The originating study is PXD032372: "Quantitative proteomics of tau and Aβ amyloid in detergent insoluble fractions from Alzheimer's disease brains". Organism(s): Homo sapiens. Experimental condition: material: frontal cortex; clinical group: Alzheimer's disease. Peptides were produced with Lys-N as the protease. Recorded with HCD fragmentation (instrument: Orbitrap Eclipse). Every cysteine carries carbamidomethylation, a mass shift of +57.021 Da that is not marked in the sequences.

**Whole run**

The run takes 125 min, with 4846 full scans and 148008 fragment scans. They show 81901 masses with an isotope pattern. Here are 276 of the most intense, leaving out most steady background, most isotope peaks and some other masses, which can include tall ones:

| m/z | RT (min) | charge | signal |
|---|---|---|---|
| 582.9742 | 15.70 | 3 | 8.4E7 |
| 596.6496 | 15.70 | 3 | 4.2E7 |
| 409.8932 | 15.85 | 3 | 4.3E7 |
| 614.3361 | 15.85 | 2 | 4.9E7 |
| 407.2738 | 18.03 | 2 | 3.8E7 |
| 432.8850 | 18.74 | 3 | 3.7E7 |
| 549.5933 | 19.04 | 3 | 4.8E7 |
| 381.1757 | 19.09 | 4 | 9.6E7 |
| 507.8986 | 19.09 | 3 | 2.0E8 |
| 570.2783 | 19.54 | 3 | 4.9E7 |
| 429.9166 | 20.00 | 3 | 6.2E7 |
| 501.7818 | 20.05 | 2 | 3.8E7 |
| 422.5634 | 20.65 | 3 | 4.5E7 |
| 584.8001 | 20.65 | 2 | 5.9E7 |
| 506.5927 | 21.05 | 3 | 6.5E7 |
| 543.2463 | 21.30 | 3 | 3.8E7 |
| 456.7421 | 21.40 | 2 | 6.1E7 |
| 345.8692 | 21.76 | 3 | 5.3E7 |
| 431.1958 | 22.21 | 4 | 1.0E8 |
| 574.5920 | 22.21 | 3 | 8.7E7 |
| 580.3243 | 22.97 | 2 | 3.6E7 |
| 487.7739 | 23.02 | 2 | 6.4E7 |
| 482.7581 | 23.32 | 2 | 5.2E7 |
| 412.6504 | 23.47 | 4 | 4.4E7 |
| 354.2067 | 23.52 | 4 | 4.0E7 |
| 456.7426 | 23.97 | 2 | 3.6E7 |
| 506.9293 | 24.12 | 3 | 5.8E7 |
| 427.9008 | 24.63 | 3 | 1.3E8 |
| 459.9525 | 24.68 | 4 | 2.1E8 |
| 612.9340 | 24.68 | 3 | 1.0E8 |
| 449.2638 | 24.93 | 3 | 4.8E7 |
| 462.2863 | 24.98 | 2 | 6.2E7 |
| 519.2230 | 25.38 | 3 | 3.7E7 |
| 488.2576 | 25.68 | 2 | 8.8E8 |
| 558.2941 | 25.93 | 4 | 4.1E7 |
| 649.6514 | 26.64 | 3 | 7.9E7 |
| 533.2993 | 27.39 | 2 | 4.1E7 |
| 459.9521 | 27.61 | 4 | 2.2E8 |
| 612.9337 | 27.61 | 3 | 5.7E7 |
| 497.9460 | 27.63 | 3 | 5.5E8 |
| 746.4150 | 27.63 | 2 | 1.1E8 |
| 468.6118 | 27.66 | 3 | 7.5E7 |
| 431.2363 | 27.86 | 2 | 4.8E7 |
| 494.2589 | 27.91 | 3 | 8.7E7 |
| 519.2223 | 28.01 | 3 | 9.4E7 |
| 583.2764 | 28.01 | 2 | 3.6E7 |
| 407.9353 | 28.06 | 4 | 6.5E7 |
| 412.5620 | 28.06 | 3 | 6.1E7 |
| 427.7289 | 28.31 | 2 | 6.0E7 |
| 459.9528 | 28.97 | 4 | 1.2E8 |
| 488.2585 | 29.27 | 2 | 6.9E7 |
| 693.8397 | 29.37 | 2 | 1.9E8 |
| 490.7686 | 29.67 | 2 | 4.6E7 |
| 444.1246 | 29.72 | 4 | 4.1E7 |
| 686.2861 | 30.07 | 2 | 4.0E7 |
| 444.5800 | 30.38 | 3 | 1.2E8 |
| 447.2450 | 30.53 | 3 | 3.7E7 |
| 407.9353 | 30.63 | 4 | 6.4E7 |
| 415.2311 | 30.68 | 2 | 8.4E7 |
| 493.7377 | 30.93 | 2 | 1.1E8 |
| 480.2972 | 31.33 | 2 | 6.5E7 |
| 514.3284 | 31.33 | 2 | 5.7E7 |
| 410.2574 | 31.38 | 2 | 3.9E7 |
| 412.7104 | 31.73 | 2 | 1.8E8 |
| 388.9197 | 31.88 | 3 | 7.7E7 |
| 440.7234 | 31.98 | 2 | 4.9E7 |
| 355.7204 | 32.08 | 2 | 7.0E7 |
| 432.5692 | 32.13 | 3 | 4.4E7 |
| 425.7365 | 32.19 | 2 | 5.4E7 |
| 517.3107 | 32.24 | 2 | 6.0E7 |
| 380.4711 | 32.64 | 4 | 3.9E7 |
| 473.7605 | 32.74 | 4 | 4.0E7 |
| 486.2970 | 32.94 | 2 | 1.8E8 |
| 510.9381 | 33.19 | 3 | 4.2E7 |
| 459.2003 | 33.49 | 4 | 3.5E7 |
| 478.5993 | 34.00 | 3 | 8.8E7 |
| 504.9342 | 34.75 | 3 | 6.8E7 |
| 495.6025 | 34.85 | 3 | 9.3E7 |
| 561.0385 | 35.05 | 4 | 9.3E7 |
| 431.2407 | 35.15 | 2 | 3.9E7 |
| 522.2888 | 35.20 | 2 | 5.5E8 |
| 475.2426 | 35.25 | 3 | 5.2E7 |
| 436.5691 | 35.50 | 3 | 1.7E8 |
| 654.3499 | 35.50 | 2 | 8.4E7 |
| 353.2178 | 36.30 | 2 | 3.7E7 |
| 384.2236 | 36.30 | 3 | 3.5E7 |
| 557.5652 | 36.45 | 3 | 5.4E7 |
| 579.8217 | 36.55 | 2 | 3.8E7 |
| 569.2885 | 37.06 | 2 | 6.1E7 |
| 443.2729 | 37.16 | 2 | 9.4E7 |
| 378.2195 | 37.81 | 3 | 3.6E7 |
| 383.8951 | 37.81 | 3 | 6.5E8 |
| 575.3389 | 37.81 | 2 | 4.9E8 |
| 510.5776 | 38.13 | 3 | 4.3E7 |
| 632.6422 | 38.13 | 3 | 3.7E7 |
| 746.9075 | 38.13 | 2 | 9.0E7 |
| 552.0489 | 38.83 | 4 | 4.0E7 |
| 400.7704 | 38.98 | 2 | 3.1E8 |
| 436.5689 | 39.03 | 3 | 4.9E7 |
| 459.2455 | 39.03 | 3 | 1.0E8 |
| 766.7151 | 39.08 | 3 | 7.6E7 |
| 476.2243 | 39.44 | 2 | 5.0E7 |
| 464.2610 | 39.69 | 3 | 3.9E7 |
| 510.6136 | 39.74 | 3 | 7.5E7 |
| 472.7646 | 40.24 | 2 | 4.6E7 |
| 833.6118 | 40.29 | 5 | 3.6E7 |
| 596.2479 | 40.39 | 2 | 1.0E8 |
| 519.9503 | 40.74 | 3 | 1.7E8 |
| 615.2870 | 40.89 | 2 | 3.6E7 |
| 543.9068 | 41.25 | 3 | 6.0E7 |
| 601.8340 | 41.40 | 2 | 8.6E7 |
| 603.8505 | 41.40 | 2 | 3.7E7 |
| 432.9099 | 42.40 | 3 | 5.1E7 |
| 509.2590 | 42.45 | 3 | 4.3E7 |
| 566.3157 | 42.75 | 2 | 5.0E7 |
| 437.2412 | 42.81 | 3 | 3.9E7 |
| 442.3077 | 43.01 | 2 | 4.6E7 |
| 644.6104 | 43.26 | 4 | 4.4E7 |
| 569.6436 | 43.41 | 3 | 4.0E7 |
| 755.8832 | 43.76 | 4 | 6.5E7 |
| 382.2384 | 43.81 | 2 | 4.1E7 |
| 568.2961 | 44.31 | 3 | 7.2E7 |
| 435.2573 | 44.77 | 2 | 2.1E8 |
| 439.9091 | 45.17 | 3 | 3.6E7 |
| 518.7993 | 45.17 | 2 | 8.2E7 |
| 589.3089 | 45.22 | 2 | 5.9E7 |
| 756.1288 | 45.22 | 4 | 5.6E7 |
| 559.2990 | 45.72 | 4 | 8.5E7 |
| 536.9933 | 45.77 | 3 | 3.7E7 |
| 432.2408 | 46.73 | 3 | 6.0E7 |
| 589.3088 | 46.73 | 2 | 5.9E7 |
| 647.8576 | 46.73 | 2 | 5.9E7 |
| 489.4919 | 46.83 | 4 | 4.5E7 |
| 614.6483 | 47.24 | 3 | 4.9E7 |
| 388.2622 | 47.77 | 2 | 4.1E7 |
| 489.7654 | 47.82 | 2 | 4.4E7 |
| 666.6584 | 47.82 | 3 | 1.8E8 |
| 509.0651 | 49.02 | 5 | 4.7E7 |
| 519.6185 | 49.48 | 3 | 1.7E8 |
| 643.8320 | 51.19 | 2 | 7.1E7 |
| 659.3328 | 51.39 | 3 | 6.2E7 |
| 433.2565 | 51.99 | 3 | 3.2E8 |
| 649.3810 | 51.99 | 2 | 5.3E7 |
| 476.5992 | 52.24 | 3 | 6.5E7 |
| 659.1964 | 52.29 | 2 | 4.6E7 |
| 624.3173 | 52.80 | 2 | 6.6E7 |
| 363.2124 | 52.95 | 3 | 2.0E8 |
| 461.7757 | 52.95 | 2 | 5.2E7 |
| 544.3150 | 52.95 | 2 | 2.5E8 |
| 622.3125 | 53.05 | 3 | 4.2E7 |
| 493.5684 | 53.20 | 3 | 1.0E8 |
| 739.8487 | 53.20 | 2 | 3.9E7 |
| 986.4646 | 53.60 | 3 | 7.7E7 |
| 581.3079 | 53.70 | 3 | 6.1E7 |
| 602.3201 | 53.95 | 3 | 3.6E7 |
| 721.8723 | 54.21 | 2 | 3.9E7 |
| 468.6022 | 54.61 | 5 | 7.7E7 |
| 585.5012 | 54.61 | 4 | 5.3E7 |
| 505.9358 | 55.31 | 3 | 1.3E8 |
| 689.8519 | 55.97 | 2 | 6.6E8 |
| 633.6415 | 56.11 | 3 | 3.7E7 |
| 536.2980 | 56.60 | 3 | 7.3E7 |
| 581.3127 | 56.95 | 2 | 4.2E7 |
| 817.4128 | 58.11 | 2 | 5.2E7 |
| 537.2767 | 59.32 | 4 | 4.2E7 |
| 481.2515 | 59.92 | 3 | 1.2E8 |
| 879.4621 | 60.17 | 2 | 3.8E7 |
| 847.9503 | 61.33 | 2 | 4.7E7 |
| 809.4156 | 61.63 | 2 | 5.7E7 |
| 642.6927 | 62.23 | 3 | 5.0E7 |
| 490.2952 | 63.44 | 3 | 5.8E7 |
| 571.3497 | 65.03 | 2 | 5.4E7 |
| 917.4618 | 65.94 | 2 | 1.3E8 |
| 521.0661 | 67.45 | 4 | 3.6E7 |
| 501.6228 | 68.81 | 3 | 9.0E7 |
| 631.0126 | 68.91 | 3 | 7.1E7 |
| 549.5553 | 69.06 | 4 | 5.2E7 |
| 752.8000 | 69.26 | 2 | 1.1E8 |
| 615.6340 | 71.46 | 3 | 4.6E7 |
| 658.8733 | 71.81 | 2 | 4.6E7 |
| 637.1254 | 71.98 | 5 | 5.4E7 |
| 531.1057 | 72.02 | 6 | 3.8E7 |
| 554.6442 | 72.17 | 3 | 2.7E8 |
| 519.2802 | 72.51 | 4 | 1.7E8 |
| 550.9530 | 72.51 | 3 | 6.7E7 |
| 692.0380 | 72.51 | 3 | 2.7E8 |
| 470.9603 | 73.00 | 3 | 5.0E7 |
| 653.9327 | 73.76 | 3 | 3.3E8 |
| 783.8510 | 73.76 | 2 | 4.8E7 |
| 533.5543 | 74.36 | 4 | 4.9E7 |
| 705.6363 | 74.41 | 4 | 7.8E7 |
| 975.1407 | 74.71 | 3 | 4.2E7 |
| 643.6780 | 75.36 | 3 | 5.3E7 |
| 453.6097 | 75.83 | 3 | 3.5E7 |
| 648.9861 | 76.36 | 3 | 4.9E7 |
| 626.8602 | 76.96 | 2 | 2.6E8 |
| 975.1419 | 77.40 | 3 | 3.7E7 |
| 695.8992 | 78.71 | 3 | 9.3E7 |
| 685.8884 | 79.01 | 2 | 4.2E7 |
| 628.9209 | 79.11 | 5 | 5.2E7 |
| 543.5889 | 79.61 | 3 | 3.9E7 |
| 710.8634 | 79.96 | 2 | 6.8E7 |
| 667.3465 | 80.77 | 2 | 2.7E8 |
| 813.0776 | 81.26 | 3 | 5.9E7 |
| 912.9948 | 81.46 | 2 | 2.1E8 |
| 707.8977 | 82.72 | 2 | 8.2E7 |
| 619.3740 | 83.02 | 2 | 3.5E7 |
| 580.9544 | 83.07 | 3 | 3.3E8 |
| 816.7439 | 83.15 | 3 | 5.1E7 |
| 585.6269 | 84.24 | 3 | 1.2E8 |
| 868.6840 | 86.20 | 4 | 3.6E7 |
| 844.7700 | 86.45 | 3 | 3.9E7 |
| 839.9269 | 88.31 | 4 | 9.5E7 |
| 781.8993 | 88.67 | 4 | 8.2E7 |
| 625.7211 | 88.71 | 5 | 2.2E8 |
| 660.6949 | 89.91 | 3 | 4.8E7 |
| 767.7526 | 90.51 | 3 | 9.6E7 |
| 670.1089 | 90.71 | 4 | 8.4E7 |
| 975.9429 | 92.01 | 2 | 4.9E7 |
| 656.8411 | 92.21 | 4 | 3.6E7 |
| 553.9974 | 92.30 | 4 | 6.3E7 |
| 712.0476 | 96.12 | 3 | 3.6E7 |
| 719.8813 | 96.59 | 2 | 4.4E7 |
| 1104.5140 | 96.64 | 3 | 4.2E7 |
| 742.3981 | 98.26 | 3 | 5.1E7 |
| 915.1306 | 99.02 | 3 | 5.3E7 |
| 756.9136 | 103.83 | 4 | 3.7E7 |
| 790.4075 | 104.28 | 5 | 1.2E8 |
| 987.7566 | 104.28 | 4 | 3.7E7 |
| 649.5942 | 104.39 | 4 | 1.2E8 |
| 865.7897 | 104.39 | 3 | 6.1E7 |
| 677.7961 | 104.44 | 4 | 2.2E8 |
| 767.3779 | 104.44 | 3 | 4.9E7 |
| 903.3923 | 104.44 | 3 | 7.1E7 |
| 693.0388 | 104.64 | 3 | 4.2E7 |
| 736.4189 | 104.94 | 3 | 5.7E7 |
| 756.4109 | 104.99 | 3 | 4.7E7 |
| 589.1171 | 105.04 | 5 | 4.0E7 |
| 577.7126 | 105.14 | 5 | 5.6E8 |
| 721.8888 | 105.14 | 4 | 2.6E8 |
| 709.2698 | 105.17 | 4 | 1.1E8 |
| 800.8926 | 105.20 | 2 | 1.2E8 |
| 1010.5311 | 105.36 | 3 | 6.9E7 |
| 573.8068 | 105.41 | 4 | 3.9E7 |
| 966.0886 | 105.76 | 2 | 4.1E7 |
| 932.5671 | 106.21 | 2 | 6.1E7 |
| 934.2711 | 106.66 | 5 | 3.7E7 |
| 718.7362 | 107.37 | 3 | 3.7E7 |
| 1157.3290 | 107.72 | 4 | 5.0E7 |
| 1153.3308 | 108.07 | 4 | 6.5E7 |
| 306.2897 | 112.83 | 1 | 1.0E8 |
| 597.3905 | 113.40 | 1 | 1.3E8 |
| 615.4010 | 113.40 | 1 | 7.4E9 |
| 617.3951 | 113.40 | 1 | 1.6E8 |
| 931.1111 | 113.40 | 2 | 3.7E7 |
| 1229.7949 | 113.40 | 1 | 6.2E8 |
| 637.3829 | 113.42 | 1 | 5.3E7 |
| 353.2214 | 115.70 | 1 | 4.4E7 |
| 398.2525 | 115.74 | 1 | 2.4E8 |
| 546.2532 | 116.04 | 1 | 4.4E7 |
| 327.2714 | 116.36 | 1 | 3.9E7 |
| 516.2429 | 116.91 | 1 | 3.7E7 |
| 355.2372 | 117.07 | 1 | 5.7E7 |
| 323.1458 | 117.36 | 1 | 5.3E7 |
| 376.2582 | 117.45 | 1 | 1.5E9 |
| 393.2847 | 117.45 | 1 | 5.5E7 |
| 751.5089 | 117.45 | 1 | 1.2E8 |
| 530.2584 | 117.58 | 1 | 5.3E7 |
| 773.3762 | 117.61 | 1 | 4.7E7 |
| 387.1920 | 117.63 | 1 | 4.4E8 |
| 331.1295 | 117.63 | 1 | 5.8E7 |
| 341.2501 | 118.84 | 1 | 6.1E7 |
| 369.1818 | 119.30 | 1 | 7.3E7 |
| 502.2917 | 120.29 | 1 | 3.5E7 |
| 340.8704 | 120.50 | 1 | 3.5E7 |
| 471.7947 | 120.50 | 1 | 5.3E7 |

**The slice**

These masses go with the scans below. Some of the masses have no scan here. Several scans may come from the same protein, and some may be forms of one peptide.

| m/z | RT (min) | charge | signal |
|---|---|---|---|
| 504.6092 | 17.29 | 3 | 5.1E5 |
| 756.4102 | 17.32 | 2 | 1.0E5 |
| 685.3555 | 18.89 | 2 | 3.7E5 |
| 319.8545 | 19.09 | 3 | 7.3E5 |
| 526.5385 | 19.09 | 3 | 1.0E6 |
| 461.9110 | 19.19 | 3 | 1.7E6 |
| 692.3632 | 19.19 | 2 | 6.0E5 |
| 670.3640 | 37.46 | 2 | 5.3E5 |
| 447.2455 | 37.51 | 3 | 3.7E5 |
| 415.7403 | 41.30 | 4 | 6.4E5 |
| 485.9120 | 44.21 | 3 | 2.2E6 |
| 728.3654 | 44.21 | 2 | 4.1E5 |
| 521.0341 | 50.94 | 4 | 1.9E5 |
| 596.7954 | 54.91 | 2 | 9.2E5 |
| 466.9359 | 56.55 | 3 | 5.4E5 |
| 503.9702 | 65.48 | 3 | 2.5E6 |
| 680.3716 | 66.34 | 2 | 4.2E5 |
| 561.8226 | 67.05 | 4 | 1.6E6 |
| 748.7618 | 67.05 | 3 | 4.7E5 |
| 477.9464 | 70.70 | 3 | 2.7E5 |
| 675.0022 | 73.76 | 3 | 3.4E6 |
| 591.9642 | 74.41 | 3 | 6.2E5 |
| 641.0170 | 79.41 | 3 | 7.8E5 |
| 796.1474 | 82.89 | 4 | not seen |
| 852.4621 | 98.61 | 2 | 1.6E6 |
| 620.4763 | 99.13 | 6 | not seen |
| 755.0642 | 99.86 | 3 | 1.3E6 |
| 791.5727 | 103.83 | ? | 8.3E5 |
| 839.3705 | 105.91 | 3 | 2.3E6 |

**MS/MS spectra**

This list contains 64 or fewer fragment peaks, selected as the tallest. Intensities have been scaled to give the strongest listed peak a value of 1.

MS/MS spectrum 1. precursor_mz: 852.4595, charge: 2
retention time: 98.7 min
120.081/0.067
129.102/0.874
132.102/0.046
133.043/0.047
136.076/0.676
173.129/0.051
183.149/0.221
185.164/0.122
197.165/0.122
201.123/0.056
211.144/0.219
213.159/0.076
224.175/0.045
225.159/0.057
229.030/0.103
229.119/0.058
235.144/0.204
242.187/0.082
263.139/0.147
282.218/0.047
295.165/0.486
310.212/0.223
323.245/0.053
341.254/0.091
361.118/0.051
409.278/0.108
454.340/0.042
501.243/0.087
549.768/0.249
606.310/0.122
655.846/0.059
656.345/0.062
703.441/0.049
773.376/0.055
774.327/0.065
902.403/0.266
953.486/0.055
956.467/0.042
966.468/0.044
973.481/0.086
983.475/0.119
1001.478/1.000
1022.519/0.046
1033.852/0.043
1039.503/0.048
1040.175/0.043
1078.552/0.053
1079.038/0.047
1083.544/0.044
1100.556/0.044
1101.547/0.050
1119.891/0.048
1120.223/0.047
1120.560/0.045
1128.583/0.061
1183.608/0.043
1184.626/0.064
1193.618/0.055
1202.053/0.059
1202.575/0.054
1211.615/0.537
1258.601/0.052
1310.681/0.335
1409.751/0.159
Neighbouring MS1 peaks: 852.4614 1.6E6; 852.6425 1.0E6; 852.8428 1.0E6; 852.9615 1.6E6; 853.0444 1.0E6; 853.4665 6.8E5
What each peak is:
* 132.102 = y1
* 295.165 = y2
* 703.441 = y6
* 902.403 = b8
* 1001.478 = b9
* 501.243 = b9^2+
* 549.768 = b10^2+
* 1211.615 = b11
* 606.310 = b11^2+
* 1310.681 = b12
* 655.846 = b12^2+
* 1409.751 = b13
* 211.144 = b2-17
* 983.475 = b9-18
* 973.481 = a9
* 185.164 = int. LV-28
* 201.123 = int. EV-28
* 213.159 = int. LV
* 229.119 = int. EV
* 235.144 = int. VY-28
* 263.139 = int. VY
* 310.212 = int. VPL
* 409.278 = int. VPLV
* 136.076 = Y immonium
* 656.345 = b12^2+ isotope
Top hit: KVASEEEEVPLVVYL, 99%
Source protein: Synaptopodin (SYNPO, Q8N3V7)

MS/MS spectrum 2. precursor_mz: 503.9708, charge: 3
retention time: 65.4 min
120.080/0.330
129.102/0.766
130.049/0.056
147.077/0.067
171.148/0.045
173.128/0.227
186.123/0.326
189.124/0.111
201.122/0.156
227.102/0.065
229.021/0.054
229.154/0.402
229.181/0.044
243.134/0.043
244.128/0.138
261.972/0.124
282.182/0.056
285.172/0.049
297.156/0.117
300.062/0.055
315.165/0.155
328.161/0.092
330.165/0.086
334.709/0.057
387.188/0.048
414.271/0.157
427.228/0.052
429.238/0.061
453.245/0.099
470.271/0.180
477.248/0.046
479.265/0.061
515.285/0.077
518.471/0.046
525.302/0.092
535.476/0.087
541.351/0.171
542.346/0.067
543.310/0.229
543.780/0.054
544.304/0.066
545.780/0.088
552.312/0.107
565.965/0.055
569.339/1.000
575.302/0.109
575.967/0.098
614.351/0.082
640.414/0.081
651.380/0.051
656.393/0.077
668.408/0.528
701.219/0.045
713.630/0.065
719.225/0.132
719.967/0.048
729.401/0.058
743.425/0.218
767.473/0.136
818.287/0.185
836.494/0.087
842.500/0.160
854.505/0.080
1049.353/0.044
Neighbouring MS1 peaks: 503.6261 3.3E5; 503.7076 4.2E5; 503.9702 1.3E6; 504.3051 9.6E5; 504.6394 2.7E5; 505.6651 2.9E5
What each peak is:
* 229.154 = y2
* 414.271 = y4
* 543.310 = y5
* 656.393 = y6
* 743.425 = y7
* 842.500 = y8
* 470.271 = b5
* 569.339 = b6
* 285.172 = b6^2+
* 668.408 = b7
* 334.709 = b7^2+
* 767.473 = b8
* 854.505 = b9
* 525.302 = y5-18
* 282.182 = b3-17
* 453.245 = b5-17
* 552.312 = b6-17
* 651.380 = b7-17
* 836.494 = b9-18
* 640.414 = a7
* 173.128 = int. SL-28
* 186.123 = int. GK
* 201.122 = int. SL
* 243.134 = int. LE
* 297.156 = int. EGK-18
* 315.165 = int. EGK
* 328.161 = int. GGNV
* 330.165 = int. SLE
* 387.188 = int. SLEG
Top hit: KLGGNVVVSLEGKPL, 99%
Source protein: Cofilin-2 (CFL2, Q9Y281)

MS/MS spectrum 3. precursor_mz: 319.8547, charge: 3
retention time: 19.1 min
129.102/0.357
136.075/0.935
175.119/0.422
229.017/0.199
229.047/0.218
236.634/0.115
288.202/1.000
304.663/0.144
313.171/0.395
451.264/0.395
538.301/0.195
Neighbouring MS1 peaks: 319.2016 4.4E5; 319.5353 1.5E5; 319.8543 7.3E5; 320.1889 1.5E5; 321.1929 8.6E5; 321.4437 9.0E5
What each peak is:
* 175.119 = y1
* 288.202 = y2
* 451.264 = y3
* 538.301 = y4
* 129.102 = b2^2+
* 136.075 = Y immonium
Top hit: KKYSYIR, 98%
Source protein: Ubiquitin thioesterase OTUB1 (OTUB1, Q96FW1)

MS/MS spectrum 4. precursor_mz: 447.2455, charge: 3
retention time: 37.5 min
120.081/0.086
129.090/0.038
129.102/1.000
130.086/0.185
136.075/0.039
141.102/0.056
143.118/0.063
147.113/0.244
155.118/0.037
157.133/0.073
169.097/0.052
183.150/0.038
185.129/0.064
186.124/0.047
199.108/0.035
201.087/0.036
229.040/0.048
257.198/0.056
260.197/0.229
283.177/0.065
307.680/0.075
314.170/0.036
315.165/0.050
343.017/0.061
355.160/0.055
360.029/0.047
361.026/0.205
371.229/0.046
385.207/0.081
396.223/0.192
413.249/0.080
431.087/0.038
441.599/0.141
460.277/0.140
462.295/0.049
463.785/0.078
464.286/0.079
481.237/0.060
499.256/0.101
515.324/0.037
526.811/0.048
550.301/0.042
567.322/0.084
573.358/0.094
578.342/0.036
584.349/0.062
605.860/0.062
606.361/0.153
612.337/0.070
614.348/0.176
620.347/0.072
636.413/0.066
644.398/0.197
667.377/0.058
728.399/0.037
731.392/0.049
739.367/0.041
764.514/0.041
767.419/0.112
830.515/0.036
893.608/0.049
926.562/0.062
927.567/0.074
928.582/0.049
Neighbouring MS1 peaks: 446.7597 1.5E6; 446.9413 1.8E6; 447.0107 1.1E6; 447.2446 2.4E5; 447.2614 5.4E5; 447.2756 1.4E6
What each peak is:
* 147.113 = y1
* 260.197 = y2
* 614.348 = y5
* 307.680 = y5^2+
* 728.399 = y6
* 315.165 = b3
* 499.256 = b5
* 612.337 = b6
* 129.102 = y1-18
* 130.086 = y1-17
* 371.229 = y3-17
* 481.237 = b5-18
* 355.160 = int. PEQ
Top hit: KADPSLNPEQLK, 99%
Source protein: Protein kinase C and casein kinase substrate in neurons protein 2 (PACSIN2, Q9UNF0)
Probably co-isolated: KGLNPGKAIAEIK [z=3] - b2 186.124, b4 413.249, y4 460.277, b6 567.322, y5 573.358, y6 644.398

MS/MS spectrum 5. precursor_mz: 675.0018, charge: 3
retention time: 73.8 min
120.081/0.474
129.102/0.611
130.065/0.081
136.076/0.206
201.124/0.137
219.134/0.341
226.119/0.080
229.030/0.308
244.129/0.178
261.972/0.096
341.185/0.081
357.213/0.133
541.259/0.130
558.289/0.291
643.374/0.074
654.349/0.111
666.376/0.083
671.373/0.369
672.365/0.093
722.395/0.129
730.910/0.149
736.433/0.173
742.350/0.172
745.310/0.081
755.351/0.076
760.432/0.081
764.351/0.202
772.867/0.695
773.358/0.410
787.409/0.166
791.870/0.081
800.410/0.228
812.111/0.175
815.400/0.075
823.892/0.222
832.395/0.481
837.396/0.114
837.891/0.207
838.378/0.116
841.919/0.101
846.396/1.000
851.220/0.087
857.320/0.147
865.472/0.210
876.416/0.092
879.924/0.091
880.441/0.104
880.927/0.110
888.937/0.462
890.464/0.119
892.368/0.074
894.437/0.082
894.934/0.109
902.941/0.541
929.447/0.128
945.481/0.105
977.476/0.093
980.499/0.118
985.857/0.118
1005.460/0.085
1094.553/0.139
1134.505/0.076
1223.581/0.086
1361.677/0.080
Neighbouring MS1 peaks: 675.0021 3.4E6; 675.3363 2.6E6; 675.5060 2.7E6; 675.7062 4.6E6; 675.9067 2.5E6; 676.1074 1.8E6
What each peak is:
* 219.134 = y2
* 736.433 = y6
* 865.472 = y7
* 980.499 = y8
* 1094.553 = y9
* 1223.581 = y10
* 244.129 = b2
* 357.213 = b3
* 558.289 = b5
* 671.373 = b6
* 800.410 = b7
* 929.447 = b8
* 772.867 = b13^2+
* 846.396 = b14^2+
* 902.941 = b15^2+
* 201.124 = y2-18
* 226.119 = b2-18
* 541.259 = b5-17
* 654.349 = b6-17
* 764.351 = b13-17^2+
* 837.396 = b14-18^2+
* 837.891 = b14-17^2+
* 894.437 = b15-17^2+
* 643.374 = a6
* 120.081 = F immonium
* 894.934 = b15-17^2+ isotope
Top hit: KDISNLEENDETRFILS, 99%
Source protein: Sodium-dependent neutral amino acid transporter SLC6A17 (SLC6A17, Q9H1V8)

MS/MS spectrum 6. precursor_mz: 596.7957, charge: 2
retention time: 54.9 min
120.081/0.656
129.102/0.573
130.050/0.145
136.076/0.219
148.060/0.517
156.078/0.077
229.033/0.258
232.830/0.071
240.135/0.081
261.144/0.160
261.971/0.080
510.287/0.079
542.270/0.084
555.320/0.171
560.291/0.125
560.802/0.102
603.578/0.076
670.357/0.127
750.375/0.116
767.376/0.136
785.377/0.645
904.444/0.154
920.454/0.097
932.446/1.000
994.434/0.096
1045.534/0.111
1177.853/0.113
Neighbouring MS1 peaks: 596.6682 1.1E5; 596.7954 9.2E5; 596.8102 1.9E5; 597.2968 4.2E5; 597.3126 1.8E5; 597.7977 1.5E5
What each peak is:
* 148.060 = y1
* 261.144 = y2
* 555.320 = b6
* 670.357 = b7
* 785.377 = b8
* 932.446 = b9
* 1045.534 = b10
* 130.050 = y1-18
* 240.135 = b3-17
* 767.376 = b8-18
* 120.081 = F immonium
Top hit: KAGQAVDDFIE, 99%
Source protein: 6-phosphogluconate dehydrogenase, decarboxylating (PGD, P52209)

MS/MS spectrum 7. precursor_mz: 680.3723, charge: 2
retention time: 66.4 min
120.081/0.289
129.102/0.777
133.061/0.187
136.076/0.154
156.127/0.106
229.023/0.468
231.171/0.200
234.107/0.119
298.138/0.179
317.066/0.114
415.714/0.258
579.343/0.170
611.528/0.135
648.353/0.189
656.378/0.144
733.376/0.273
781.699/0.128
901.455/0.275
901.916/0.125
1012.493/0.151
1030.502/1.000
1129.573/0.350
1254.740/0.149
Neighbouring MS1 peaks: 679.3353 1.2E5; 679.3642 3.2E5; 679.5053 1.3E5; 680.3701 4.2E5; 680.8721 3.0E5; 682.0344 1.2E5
What each peak is:
* 231.171 = y2
* 733.376 = b7
* 415.714 = b8^2+
* 901.455 = b9
* 1030.502 = b10
* 1129.573 = b11
* 1012.493 = b10-18
* 298.138 = int. PAE
Top hit: KTISTSDPAEVLV, 90%
Source protein: Protein LYRIC (MTDH, Q86UE4)

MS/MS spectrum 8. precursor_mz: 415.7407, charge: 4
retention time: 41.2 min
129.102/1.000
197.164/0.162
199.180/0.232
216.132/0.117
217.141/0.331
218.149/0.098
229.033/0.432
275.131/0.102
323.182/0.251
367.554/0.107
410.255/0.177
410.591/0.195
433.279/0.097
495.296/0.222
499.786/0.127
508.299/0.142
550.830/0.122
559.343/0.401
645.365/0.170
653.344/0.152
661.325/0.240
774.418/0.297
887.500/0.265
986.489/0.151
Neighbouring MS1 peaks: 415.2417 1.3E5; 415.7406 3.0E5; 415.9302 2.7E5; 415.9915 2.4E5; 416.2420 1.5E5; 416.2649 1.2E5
What each peak is:
* 218.149 = y2
* 433.279 = y4
* 217.141 = y4^2+
* 645.365 = y6
* 323.182 = y6^2+
* 653.344 = y11^2+
* 508.299 = b8^2+
* 499.786 = b8-17^2+
Top hit: KLILERFDPDSKKA, 90%
Source protein: Endoplasmic reticulum junction formation protein lunapark (LNPK, Q9C0E8)

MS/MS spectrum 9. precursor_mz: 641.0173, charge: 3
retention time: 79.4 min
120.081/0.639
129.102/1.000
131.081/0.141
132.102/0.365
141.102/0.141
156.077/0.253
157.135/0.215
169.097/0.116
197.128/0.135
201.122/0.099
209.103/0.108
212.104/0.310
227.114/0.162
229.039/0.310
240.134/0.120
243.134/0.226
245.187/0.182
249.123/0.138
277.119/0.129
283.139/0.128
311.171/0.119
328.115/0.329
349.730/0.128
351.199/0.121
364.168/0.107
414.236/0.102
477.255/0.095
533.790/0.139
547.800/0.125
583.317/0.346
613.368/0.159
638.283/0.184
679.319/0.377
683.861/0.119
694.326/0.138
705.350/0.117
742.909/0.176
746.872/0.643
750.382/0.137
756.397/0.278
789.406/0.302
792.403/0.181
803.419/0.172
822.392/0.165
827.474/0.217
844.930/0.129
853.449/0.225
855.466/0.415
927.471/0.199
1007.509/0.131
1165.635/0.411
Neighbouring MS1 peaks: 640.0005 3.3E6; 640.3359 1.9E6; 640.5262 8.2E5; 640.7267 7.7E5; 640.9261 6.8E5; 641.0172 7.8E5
What each peak is:
* 132.102 = y1
* 245.187 = y2
* 756.397 = b7
* 855.466 = b8
* 547.800 = b11^2+
* 1165.635 = b12
* 583.317 = b12^2+
* 746.872 = b15^2+
* 803.419 = b16^2+
* 827.474 = a8
* 240.134 = int. PAA
* 311.171 = int. PAAA
* 328.115 = int. PDD
Top hit: KREEAAAVPAAAPDDLALL, 90%
Source protein: Protein LYRIC (MTDH, Q86UE4)

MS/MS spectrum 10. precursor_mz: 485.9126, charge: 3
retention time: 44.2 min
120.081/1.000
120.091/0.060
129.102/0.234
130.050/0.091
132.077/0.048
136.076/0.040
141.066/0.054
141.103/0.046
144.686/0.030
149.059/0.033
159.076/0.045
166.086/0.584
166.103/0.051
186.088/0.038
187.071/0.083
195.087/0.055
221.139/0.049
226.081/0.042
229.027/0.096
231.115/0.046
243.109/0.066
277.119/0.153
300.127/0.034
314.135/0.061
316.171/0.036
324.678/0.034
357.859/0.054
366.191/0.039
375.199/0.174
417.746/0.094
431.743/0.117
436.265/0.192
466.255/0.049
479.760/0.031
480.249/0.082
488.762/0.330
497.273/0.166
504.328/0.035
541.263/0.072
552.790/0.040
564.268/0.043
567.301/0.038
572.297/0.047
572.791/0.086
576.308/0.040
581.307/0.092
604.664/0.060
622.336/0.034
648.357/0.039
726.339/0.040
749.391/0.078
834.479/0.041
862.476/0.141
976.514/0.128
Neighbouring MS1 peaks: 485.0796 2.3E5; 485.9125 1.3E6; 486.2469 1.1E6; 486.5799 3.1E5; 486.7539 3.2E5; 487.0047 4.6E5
What each peak is:
* 166.086 = y1
* 436.265 = b4
* 324.678 = b6^2+
* 749.391 = b7
* 375.199 = b7^2+
* 862.476 = b8
* 431.743 = b8^2+
* 976.514 = b9
* 488.762 = b9^2+
* 552.790 = b10^2+
* 581.307 = b11^2+
* 277.119 = y2-18
* 141.103 = b3-18^2+
* 366.191 = b7-18^2+
* 479.760 = b9-18^2+
* 480.249 = b9-17^2+
* 572.297 = b11-18^2+
* 572.791 = b11-17^2+
* 834.479 = a8
* 159.076 = int. GE-28
* 186.088 = int. QG
* 187.071 = int. GE
* 195.087 = int. GH
* 243.109 = int. NQ
* 300.127 = int. NQG
* 314.135 = int. PDT
* 541.263 = int. PDTLN
* 120.081 = F immonium
Top hit: KLGHPDTLNQGEF, 99%
Source protein: Protein S100-A9 (S100A9, P06702)

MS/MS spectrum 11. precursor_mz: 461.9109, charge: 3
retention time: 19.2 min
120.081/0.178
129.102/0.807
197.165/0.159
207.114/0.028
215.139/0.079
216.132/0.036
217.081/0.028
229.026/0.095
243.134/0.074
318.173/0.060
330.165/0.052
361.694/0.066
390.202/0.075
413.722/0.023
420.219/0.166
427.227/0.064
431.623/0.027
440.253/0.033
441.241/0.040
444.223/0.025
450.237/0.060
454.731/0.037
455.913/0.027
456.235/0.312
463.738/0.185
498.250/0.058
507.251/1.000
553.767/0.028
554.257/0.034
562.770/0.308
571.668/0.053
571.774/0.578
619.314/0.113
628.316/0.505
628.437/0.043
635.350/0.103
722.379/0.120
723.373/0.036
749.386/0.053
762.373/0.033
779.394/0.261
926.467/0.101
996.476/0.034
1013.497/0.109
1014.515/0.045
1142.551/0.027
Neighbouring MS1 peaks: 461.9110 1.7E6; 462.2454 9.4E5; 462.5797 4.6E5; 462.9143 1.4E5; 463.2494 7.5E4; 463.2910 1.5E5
What each peak is:
* 420.219 = y4
* 507.251 = y5
* 635.350 = y6
* 318.173 = y6^2+
* 722.379 = y7
* 361.694 = y7^2+
* 779.394 = y8
* 390.202 = y8^2+
* 926.467 = y9
* 463.738 = y9^2+
* 1013.497 = y10
* 1142.551 = y11
* 571.774 = y11^2+
* 628.316 = y12^2+
* 749.386 = b7
* 762.373 = y8-17
* 454.731 = y9-18^2+
* 996.476 = y10-17
* 498.250 = y10-18^2+
* 562.770 = y11-18^2+
* 619.314 = y12-18^2+
* 440.253 = b4-18
* 441.241 = b4-17
* 455.913 = prec-18^3+
* 456.235 = prec-17^3+
* 215.139 = int. IE-28
* 216.132 = int. SK
* 217.081 = int. ES
* 243.134 = int. IE
* 330.165 = int. IES
* 120.081 = F immonium
Top hit: KIESFGSKSGRTS, 99%
Source protein: Peptidyl-prolyl cis-trans isomerase F, mitochondrial (PPIF, P30405)

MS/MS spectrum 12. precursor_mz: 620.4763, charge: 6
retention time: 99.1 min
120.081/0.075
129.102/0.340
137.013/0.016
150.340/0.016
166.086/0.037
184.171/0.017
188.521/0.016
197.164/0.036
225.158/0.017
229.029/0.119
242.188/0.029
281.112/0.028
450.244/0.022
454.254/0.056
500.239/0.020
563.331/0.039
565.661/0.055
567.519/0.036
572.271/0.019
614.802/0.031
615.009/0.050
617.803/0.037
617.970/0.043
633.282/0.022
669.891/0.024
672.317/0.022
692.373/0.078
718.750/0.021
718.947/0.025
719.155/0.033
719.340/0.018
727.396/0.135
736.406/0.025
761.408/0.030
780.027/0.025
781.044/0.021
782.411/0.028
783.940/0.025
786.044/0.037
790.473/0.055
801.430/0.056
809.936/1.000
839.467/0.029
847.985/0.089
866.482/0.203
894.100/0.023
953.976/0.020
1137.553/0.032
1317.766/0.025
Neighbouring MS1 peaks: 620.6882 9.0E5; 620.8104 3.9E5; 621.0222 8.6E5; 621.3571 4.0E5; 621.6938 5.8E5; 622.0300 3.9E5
What each peak is:
* 166.086 = y1
* 450.244 = y3
* 563.331 = y4
* 692.373 = y5
* 454.254 = y7^2+
* 1137.553 = y9
* 782.411 = y13^2+
* 120.081 = F immonium
Top hit: KTRPDGNCFYRAFGFSHLEALLDDSKELQRF, 60%
Source protein: Ubiquitin thioesterase OTUB1 (OTUB1, Q96FW1), if the peptide is right

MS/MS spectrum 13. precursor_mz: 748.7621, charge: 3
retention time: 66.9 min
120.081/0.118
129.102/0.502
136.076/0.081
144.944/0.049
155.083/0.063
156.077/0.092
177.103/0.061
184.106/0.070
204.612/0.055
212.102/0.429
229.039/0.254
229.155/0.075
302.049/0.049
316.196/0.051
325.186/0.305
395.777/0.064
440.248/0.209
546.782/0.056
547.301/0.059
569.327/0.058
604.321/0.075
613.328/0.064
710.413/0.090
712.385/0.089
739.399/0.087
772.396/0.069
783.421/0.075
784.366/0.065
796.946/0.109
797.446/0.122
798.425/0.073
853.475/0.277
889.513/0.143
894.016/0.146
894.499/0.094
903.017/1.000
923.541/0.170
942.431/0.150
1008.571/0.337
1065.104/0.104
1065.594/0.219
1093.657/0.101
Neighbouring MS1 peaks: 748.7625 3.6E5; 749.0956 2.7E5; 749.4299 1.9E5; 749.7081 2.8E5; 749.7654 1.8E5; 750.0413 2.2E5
What each peak is:
* 229.155 = y2
* 440.248 = y4
* 894.499 = b9
* 1093.657 = b11
* 796.946 = b16^2+
* 853.475 = b17^2+
* 903.017 = b18^2+
* 1008.571 = b20^2+
* 1065.104 = b21^2+
* 325.186 = y3-18
* 894.016 = b18-18^2+
* 797.446 = b16^2+ isotope
Top hit: KVSPRAASPAKPSSLDLVPNLP, 90%
Source protein: Synaptopodin (SYNPO, Q8N3V7)

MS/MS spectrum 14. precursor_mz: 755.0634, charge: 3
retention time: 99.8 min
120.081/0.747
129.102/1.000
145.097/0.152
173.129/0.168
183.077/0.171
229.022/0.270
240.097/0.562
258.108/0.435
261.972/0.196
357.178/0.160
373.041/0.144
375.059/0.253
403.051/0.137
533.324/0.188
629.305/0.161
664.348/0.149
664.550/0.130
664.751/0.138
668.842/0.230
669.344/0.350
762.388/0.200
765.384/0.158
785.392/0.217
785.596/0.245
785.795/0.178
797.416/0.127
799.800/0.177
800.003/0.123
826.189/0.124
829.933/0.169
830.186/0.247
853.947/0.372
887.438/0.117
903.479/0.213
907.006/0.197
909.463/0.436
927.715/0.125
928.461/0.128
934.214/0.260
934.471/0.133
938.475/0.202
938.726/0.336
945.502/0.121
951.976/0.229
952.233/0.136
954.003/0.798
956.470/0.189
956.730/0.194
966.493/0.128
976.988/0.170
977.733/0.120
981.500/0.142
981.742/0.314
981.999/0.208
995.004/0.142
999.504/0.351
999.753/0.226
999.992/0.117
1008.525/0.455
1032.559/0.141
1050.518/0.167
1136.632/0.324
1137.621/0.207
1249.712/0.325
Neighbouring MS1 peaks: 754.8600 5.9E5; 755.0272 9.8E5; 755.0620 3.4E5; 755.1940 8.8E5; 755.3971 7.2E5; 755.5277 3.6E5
What each peak is:
* 533.324 = y4
* 762.388 = y6
* 909.463 = y7
* 1008.525 = y8
* 1136.632 = y9
* 1249.712 = y10
* 853.947 = y14^2+
* 903.479 = y15^2+
* 954.003 = y16^2+
* 258.108 = b3
* 357.178 = b4
* 945.502 = y16-17^2+
* 183.077 = b2-18
* 240.097 = b3-18
* 669.344 = b13-17^2+
* 120.081 = F immonium
Top hit: (ac)-ASGVTVNDEVIKVFNDMKVR, 99%
Source protein: Cofilin-2 (CFL2, Q9Y281)

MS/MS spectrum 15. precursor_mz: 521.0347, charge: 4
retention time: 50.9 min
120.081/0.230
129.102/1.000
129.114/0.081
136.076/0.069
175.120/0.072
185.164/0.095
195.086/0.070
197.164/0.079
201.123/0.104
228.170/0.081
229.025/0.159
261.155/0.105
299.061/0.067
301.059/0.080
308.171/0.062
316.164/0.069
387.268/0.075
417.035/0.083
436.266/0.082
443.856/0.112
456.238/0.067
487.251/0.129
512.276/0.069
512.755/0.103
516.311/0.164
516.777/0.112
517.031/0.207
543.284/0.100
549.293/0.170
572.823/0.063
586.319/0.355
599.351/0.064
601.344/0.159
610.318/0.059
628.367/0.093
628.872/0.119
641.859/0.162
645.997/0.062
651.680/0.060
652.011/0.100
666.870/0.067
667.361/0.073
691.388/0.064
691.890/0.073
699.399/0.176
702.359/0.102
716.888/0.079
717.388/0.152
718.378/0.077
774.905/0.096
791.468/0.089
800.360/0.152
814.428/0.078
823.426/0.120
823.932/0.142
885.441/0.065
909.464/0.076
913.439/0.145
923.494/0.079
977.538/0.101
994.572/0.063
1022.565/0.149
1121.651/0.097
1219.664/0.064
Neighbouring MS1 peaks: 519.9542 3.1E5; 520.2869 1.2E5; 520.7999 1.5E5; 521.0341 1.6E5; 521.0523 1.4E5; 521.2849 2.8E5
What each peak is:
* 175.120 = y1
* 387.268 = y3
* 516.311 = y4
* 791.468 = y6
* 977.538 = y8
* 1219.664 = y10
* 610.318 = y10^2+
* 666.870 = y11^2+
* 717.388 = y12^2+
* 774.905 = y13^2+
* 823.426 = y14^2+
* 549.293 = y14^3+
* 651.680 = y17^3+
* 436.266 = b4
* 814.428 = y14-18^2+
* 316.164 = b6-17^2+
* 516.777 = prec-17^4+
* 308.171 = int. LGH
* 120.081 = F immonium
* 129.114 = R immonium
* 517.031 = prec-17^4+ isotope
* 652.011 = y17^3+ isotope
* 823.932 = y14^2+ isotope
Top hit: KLGHPDTLNQGEFKELVR, 99%
Source protein: Protein S100-A9 (S100A9, P06702)

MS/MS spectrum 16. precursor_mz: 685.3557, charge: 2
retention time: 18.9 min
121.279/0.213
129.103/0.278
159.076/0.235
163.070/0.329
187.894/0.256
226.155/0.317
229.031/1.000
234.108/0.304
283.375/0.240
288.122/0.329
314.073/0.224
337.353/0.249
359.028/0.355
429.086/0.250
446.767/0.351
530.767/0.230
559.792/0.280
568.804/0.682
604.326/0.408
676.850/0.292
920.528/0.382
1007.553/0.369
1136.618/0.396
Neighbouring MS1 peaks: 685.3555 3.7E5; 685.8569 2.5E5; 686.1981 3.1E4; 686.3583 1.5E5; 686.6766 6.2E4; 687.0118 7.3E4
What each peak is:
* 163.070 = y2
* 234.108 = y3
* 226.155 = b2
* 920.528 = b8
* 1007.553 = b9
* 568.804 = b10^2+
* 604.326 = b11^2+
* 559.792 = b10-18^2+
* 676.850 = prec-17^2+
* 159.076 = int. AS
Top hit: KPKPNQNLSEASG, 90%
Source protein: Synaptopodin (SYNPO, Q8N3V7)

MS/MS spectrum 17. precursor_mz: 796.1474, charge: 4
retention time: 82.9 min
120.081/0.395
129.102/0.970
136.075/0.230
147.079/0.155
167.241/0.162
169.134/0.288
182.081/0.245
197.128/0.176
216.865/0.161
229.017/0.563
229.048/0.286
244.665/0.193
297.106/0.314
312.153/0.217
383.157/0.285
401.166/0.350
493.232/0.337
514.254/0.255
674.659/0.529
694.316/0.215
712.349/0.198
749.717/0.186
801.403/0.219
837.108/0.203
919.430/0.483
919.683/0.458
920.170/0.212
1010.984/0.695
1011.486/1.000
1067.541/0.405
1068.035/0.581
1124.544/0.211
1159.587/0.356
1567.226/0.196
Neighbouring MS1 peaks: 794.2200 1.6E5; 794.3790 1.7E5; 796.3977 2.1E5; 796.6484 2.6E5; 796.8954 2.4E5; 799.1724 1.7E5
What each peak is:
* 182.081 = y1
* 297.106 = y2
* 493.232 = y4
* 1010.984 = b18^2+
* 1067.541 = b19^2+
* 749.717 = b20^3+
* 1159.587 = b21^2+
* 312.153 = int. PVD
* 136.075 = Y immonium
* 1011.486 = b18^2+ isotope
* 1068.035 = b19^2+ isotope
Top hit: KVTQREHSSEHVTESVADLLALEEPVDY, 90%
Source protein: Sodium-dependent neutral amino acid transporter SLC6A17 (SLC6A17, Q9H1V8)

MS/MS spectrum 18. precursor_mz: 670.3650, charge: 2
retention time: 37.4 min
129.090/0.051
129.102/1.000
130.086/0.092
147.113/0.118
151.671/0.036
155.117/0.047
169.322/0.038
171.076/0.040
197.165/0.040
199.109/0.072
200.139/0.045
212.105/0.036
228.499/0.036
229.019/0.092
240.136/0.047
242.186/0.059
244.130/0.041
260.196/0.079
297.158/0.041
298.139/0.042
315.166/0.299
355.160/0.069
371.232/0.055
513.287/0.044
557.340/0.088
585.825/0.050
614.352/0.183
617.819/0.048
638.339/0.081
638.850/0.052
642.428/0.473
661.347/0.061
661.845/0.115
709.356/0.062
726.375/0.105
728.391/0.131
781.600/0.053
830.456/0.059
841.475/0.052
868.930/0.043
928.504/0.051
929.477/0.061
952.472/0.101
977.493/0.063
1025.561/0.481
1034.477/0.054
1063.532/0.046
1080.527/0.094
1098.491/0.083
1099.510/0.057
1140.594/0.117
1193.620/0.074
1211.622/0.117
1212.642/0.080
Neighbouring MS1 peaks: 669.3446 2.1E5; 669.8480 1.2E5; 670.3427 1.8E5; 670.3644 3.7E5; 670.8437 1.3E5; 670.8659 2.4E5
The same neutral mass as scan 4, in a different charge state and at about the same time. Shared peaks include that scan's b3, y1, y2, y5 and y6.
What each peak is:
* 147.113 = y1
* 260.196 = y2
* 614.352 = y5
* 728.391 = y6
* 841.475 = y7
* 928.504 = y8
* 1025.561 = y9
* 513.287 = y9^2+
* 1140.594 = y10
* 1211.622 = y11
* 200.139 = b2
* 315.166 = b3
* 726.375 = b7
* 952.472 = b9
* 1080.527 = b10
* 1193.620 = b11
* 129.102 = y1-18
* 130.086 = y1-17
* 242.186 = y2-18
* 371.232 = y3-17
* 297.158 = b3-18
* 298.139 = b3-17
* 709.356 = b7-17
* 661.845 = prec-17^2+
* 212.105 = int. NP
* 355.160 = int. PEQ
Top hit: KADPSLNPEQLK, 99%
Source protein: Protein kinase C and casein kinase substrate in neurons protein 2 (PACSIN2, Q9UNF0)

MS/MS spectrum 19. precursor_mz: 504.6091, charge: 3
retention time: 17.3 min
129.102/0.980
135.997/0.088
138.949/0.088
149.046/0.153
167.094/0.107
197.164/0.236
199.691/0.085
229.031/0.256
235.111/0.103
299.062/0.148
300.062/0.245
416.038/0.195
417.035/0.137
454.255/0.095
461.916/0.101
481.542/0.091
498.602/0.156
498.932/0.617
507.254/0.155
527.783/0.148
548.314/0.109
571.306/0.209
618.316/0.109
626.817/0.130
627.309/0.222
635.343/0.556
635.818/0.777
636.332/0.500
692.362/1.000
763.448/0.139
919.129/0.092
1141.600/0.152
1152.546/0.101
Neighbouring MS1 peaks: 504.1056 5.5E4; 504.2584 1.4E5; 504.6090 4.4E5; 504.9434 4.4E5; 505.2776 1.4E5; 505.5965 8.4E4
Against scan 11, the neutral mass is about 128.09 Da heavier. Moved by the same mass, divided by the ion's charge: scan 11's y4 to 548.314 (y5 here), y5 to 635.343 (y6 here), y6 to 763.448 (y7 here), y8^2+ to 454.255 (y9^2+ here), y9^2+ to 527.783 (y10^2+ here).
What each peak is:
* 548.314 = y5
* 635.343 = y6
* 763.448 = y7
* 454.255 = y9^2+
* 527.783 = y10^2+
* 1141.600 = y11
* 571.306 = y11^2+
* 635.818 = y12^2+
* 692.362 = y13^2+
* 129.102 = y1-18
* 618.316 = y6-17
* 626.817 = y12-18^2+
* 627.309 = y12-17^2+
* 498.602 = prec-18^3+
* 498.932 = prec-17^3+
Top hit: KIESFGSKSGRTSK, 99%
Source protein: Peptidyl-prolyl cis-trans isomerase F, mitochondrial (PPIF, P30405)

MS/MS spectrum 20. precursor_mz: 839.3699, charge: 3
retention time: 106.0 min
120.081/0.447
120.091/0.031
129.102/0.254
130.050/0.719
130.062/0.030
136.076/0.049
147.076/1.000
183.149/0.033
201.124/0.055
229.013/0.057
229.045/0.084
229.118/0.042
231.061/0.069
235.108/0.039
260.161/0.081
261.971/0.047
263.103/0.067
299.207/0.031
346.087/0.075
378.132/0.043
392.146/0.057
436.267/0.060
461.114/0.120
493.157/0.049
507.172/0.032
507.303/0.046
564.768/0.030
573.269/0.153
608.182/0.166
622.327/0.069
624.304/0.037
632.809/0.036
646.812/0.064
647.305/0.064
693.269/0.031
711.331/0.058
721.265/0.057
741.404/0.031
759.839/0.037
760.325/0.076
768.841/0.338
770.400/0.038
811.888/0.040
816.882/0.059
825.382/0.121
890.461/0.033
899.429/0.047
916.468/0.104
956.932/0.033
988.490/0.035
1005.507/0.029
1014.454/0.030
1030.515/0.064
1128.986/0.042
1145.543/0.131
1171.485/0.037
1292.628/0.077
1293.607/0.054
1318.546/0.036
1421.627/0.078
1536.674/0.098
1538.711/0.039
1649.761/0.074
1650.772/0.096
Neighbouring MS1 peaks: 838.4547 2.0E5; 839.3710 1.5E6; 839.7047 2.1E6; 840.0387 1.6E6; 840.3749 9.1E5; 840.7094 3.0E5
What each peak is:
* 147.076 = y1
* 260.161 = y2
* 299.207 = b3
* 436.267 = b4
* 507.303 = b5
* 622.327 = b6
* 916.468 = b8
* 1030.515 = b9
* 1145.543 = b10
* 573.269 = b10^2+
* 1292.628 = b11
* 646.812 = b11^2+
* 1421.627 = b12
* 711.331 = b12^2+
* 1536.674 = b13
* 768.841 = b13^2+
* 1649.761 = b14
* 825.382 = b14^2+
* 1128.986 = b19^2+
* 130.050 = y1-17
* 899.429 = b8-17
* 564.768 = b10-17^2+
* 759.839 = b13-18^2+
* 760.325 = b13-17^2+
* 816.882 = b14-17^2+
* 201.124 = int. DL-28
* 229.118 = int. DL
* 231.061 = int. DD
* 235.108 = int. DF-28
* 263.103 = int. DF
* 346.087 = int. DDD
* 378.132 = int. FDD
* 392.146 = int. DFE
* 461.114 = int. DDDD
* 493.157 = int. FDDD
* 507.172 = int. DFED
* 120.081 = F immonium
* 1650.772 = b14 isotope
Top hit: KAVHADFFNDFEDLFDDDDIQ, 99%
Source protein: COP9 signalosome complex subunit 9 (COPS9, Q8WXC6)

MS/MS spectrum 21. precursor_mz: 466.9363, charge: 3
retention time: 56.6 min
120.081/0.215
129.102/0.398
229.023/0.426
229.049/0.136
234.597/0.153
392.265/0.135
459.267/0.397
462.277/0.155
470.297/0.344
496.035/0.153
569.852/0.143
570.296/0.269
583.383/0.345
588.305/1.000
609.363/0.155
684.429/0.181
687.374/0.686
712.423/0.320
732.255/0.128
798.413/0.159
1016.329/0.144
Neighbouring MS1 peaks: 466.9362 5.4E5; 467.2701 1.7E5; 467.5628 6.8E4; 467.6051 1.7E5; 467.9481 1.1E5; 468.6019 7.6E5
What each peak is:
* 459.267 = y4
* 588.305 = y5
* 687.374 = y6
* 470.297 = b4
* 583.383 = b5
* 712.423 = b6
* 570.296 = y5-18
* 798.413 = y7-18
* 684.429 = a6
Top hit: KIVELEVENRGL, 90%
Source protein: Microtubule cross-linking factor 1 (MTCL1, Q9Y4B5) (or a close relative)

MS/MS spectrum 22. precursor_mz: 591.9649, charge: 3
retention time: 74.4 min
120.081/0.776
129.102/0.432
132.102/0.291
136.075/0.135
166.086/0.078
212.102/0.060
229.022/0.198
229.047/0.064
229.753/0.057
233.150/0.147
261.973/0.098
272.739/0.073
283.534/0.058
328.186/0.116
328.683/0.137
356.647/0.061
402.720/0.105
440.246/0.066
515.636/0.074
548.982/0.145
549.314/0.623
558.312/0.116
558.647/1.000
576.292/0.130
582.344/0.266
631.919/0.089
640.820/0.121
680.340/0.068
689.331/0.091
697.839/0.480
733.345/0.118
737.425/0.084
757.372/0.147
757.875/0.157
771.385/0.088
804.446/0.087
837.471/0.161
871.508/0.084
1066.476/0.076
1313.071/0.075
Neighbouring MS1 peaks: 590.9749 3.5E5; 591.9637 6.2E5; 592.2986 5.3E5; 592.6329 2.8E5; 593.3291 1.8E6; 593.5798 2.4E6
What each peak is:
* 132.102 = y1
* 233.150 = y2
* 549.314 = b5
* 576.292 = b10^2+
* 640.820 = b11^2+
* 697.839 = b12^2+
* 771.385 = b13^2+
* 689.331 = b12-17^2+
* 120.081 = F immonium
* 136.075 = Y immonium
Top hit: KSIYGSRFPDENFTL, 90%
Source protein: Peptidyl-prolyl cis-trans isomerase F, mitochondrial (PPIF, P30405)

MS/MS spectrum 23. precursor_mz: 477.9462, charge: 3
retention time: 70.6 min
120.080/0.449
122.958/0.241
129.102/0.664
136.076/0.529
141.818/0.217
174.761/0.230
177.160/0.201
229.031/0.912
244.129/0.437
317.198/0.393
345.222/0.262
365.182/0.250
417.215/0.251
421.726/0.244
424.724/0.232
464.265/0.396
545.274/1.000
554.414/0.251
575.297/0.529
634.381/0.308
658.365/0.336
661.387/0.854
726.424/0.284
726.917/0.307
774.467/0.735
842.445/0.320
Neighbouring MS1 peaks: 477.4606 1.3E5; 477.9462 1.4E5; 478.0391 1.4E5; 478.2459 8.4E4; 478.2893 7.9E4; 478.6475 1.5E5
What each peak is:
* 417.215 = y4
* 545.274 = y5
* 658.365 = y6
* 661.387 = b5
* 774.467 = b6
* 634.381 = b10-18^2+
* 120.080 = F immonium
Top hit: MIRFILIQNRAG, 90%
Source protein: AP-2 complex subunit sigma (AP2S1, P53680)

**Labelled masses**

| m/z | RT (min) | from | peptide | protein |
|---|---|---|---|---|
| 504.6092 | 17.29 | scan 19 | KIESFGSKSGRTSK | PPIF |
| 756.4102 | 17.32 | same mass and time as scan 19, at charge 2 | KIESFGSKSGRTSK | PPIF |
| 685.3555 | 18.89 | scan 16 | KPKPNQNLSEASG | SYNPO |
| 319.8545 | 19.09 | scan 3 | KKYSYIR | OTUB1 |
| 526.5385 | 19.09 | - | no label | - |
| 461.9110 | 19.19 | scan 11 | KIESFGSKSGRTS | PPIF |
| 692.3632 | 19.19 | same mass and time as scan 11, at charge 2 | KIESFGSKSGRTS | PPIF |
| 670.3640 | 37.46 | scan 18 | KADPSLNPEQLK | PACSIN2 |
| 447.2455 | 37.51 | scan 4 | KADPSLNPEQLK | PACSIN2 |
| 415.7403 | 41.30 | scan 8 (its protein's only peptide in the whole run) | KLILERFDPDSKKA | LNPK (rests on one peptide) |
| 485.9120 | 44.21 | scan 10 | KLGHPDTLNQGEF | S100A9 |
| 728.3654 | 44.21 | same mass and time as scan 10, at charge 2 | KLGHPDTLNQGEF | S100A9 |
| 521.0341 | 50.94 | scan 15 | KLGHPDTLNQGEFKELVR | S100A9 |
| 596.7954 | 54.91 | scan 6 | KAGQAVDDFIE | PGD |
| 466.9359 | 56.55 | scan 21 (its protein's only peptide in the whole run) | KIVELEVENRGL | MTCL1 (or a close relative) (rests on one peptide) |
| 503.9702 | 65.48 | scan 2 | KLGGNVVVSLEGKPL | CFL2 |
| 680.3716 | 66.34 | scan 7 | KTISTSDPAEVLV | MTDH |
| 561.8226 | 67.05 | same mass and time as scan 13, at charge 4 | KVSPRAASPAKPSSLDLVPNLP | SYNPO |
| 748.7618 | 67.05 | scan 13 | KVSPRAASPAKPSSLDLVPNLP | SYNPO |
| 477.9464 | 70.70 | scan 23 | MIRFILIQNRAG | AP2S1 |
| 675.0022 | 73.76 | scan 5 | KDISNLEENDETRFILS | SLC6A17 |
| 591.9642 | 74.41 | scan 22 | KSIYGSRFPDENFTL | PPIF |
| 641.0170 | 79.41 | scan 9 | KREEAAAVPAAAPDDLALL | MTDH |
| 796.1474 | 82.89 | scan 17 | KVTQREHSSEHVTESVADLLALEEPVDY | SLC6A17 |
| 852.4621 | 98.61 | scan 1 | KVASEEEEVPLVVYL | SYNPO |
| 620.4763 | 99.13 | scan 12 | KTRPDGNCFYRAFGFSHLEALLDDSKELQRF (uncertain) | OTUB1, if the peptide is right |
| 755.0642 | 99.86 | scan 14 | (ac)-ASGVTVNDEVIKVFNDMKVR | CFL2 |
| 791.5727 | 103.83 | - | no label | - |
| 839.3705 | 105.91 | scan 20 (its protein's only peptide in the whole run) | KAVHADFFNDFEDLFDDDDIQ | COPS9 (rests on one peptide) |

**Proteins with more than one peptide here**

- Scans 1, 13 and 16: 3 peptides of Synaptopodin (SYNPO, Q8N3V7). These scans cover residues 260-274, 710-722 and 826-847 of its 929 residues.
- Scans 2 and 14: 2 peptides of Cofilin-2 (CFL2, Q9Y281). These scans cover residues 2-21 and 152-166 of its 166 residues.
- Scans 5 and 17: 2 peptides of Sodium-dependent neutral amino acid transporter SLC6A17 (SLC6A17, Q9H1V8). These scans cover residues 6-33 and 662-678 of its 727 residues.
- Scans 7 and 9: 2 peptides of Protein LYRIC (MTDH, Q86UE4). These scans cover residues 88-106 and 491-503 of its 582 residues.
- Scans 10 and 15: 2 peptides of Protein S100-A9 (S100A9, P06702). These scans cover residues 25-42 of its 114 residues.
- Scans 11, 19 and 22: 3 peptides of Peptidyl-prolyl cis-trans isomerase F, mitochondrial (PPIF, P30405). These scans cover residues 118-132 and 183-196 of its 207 residues.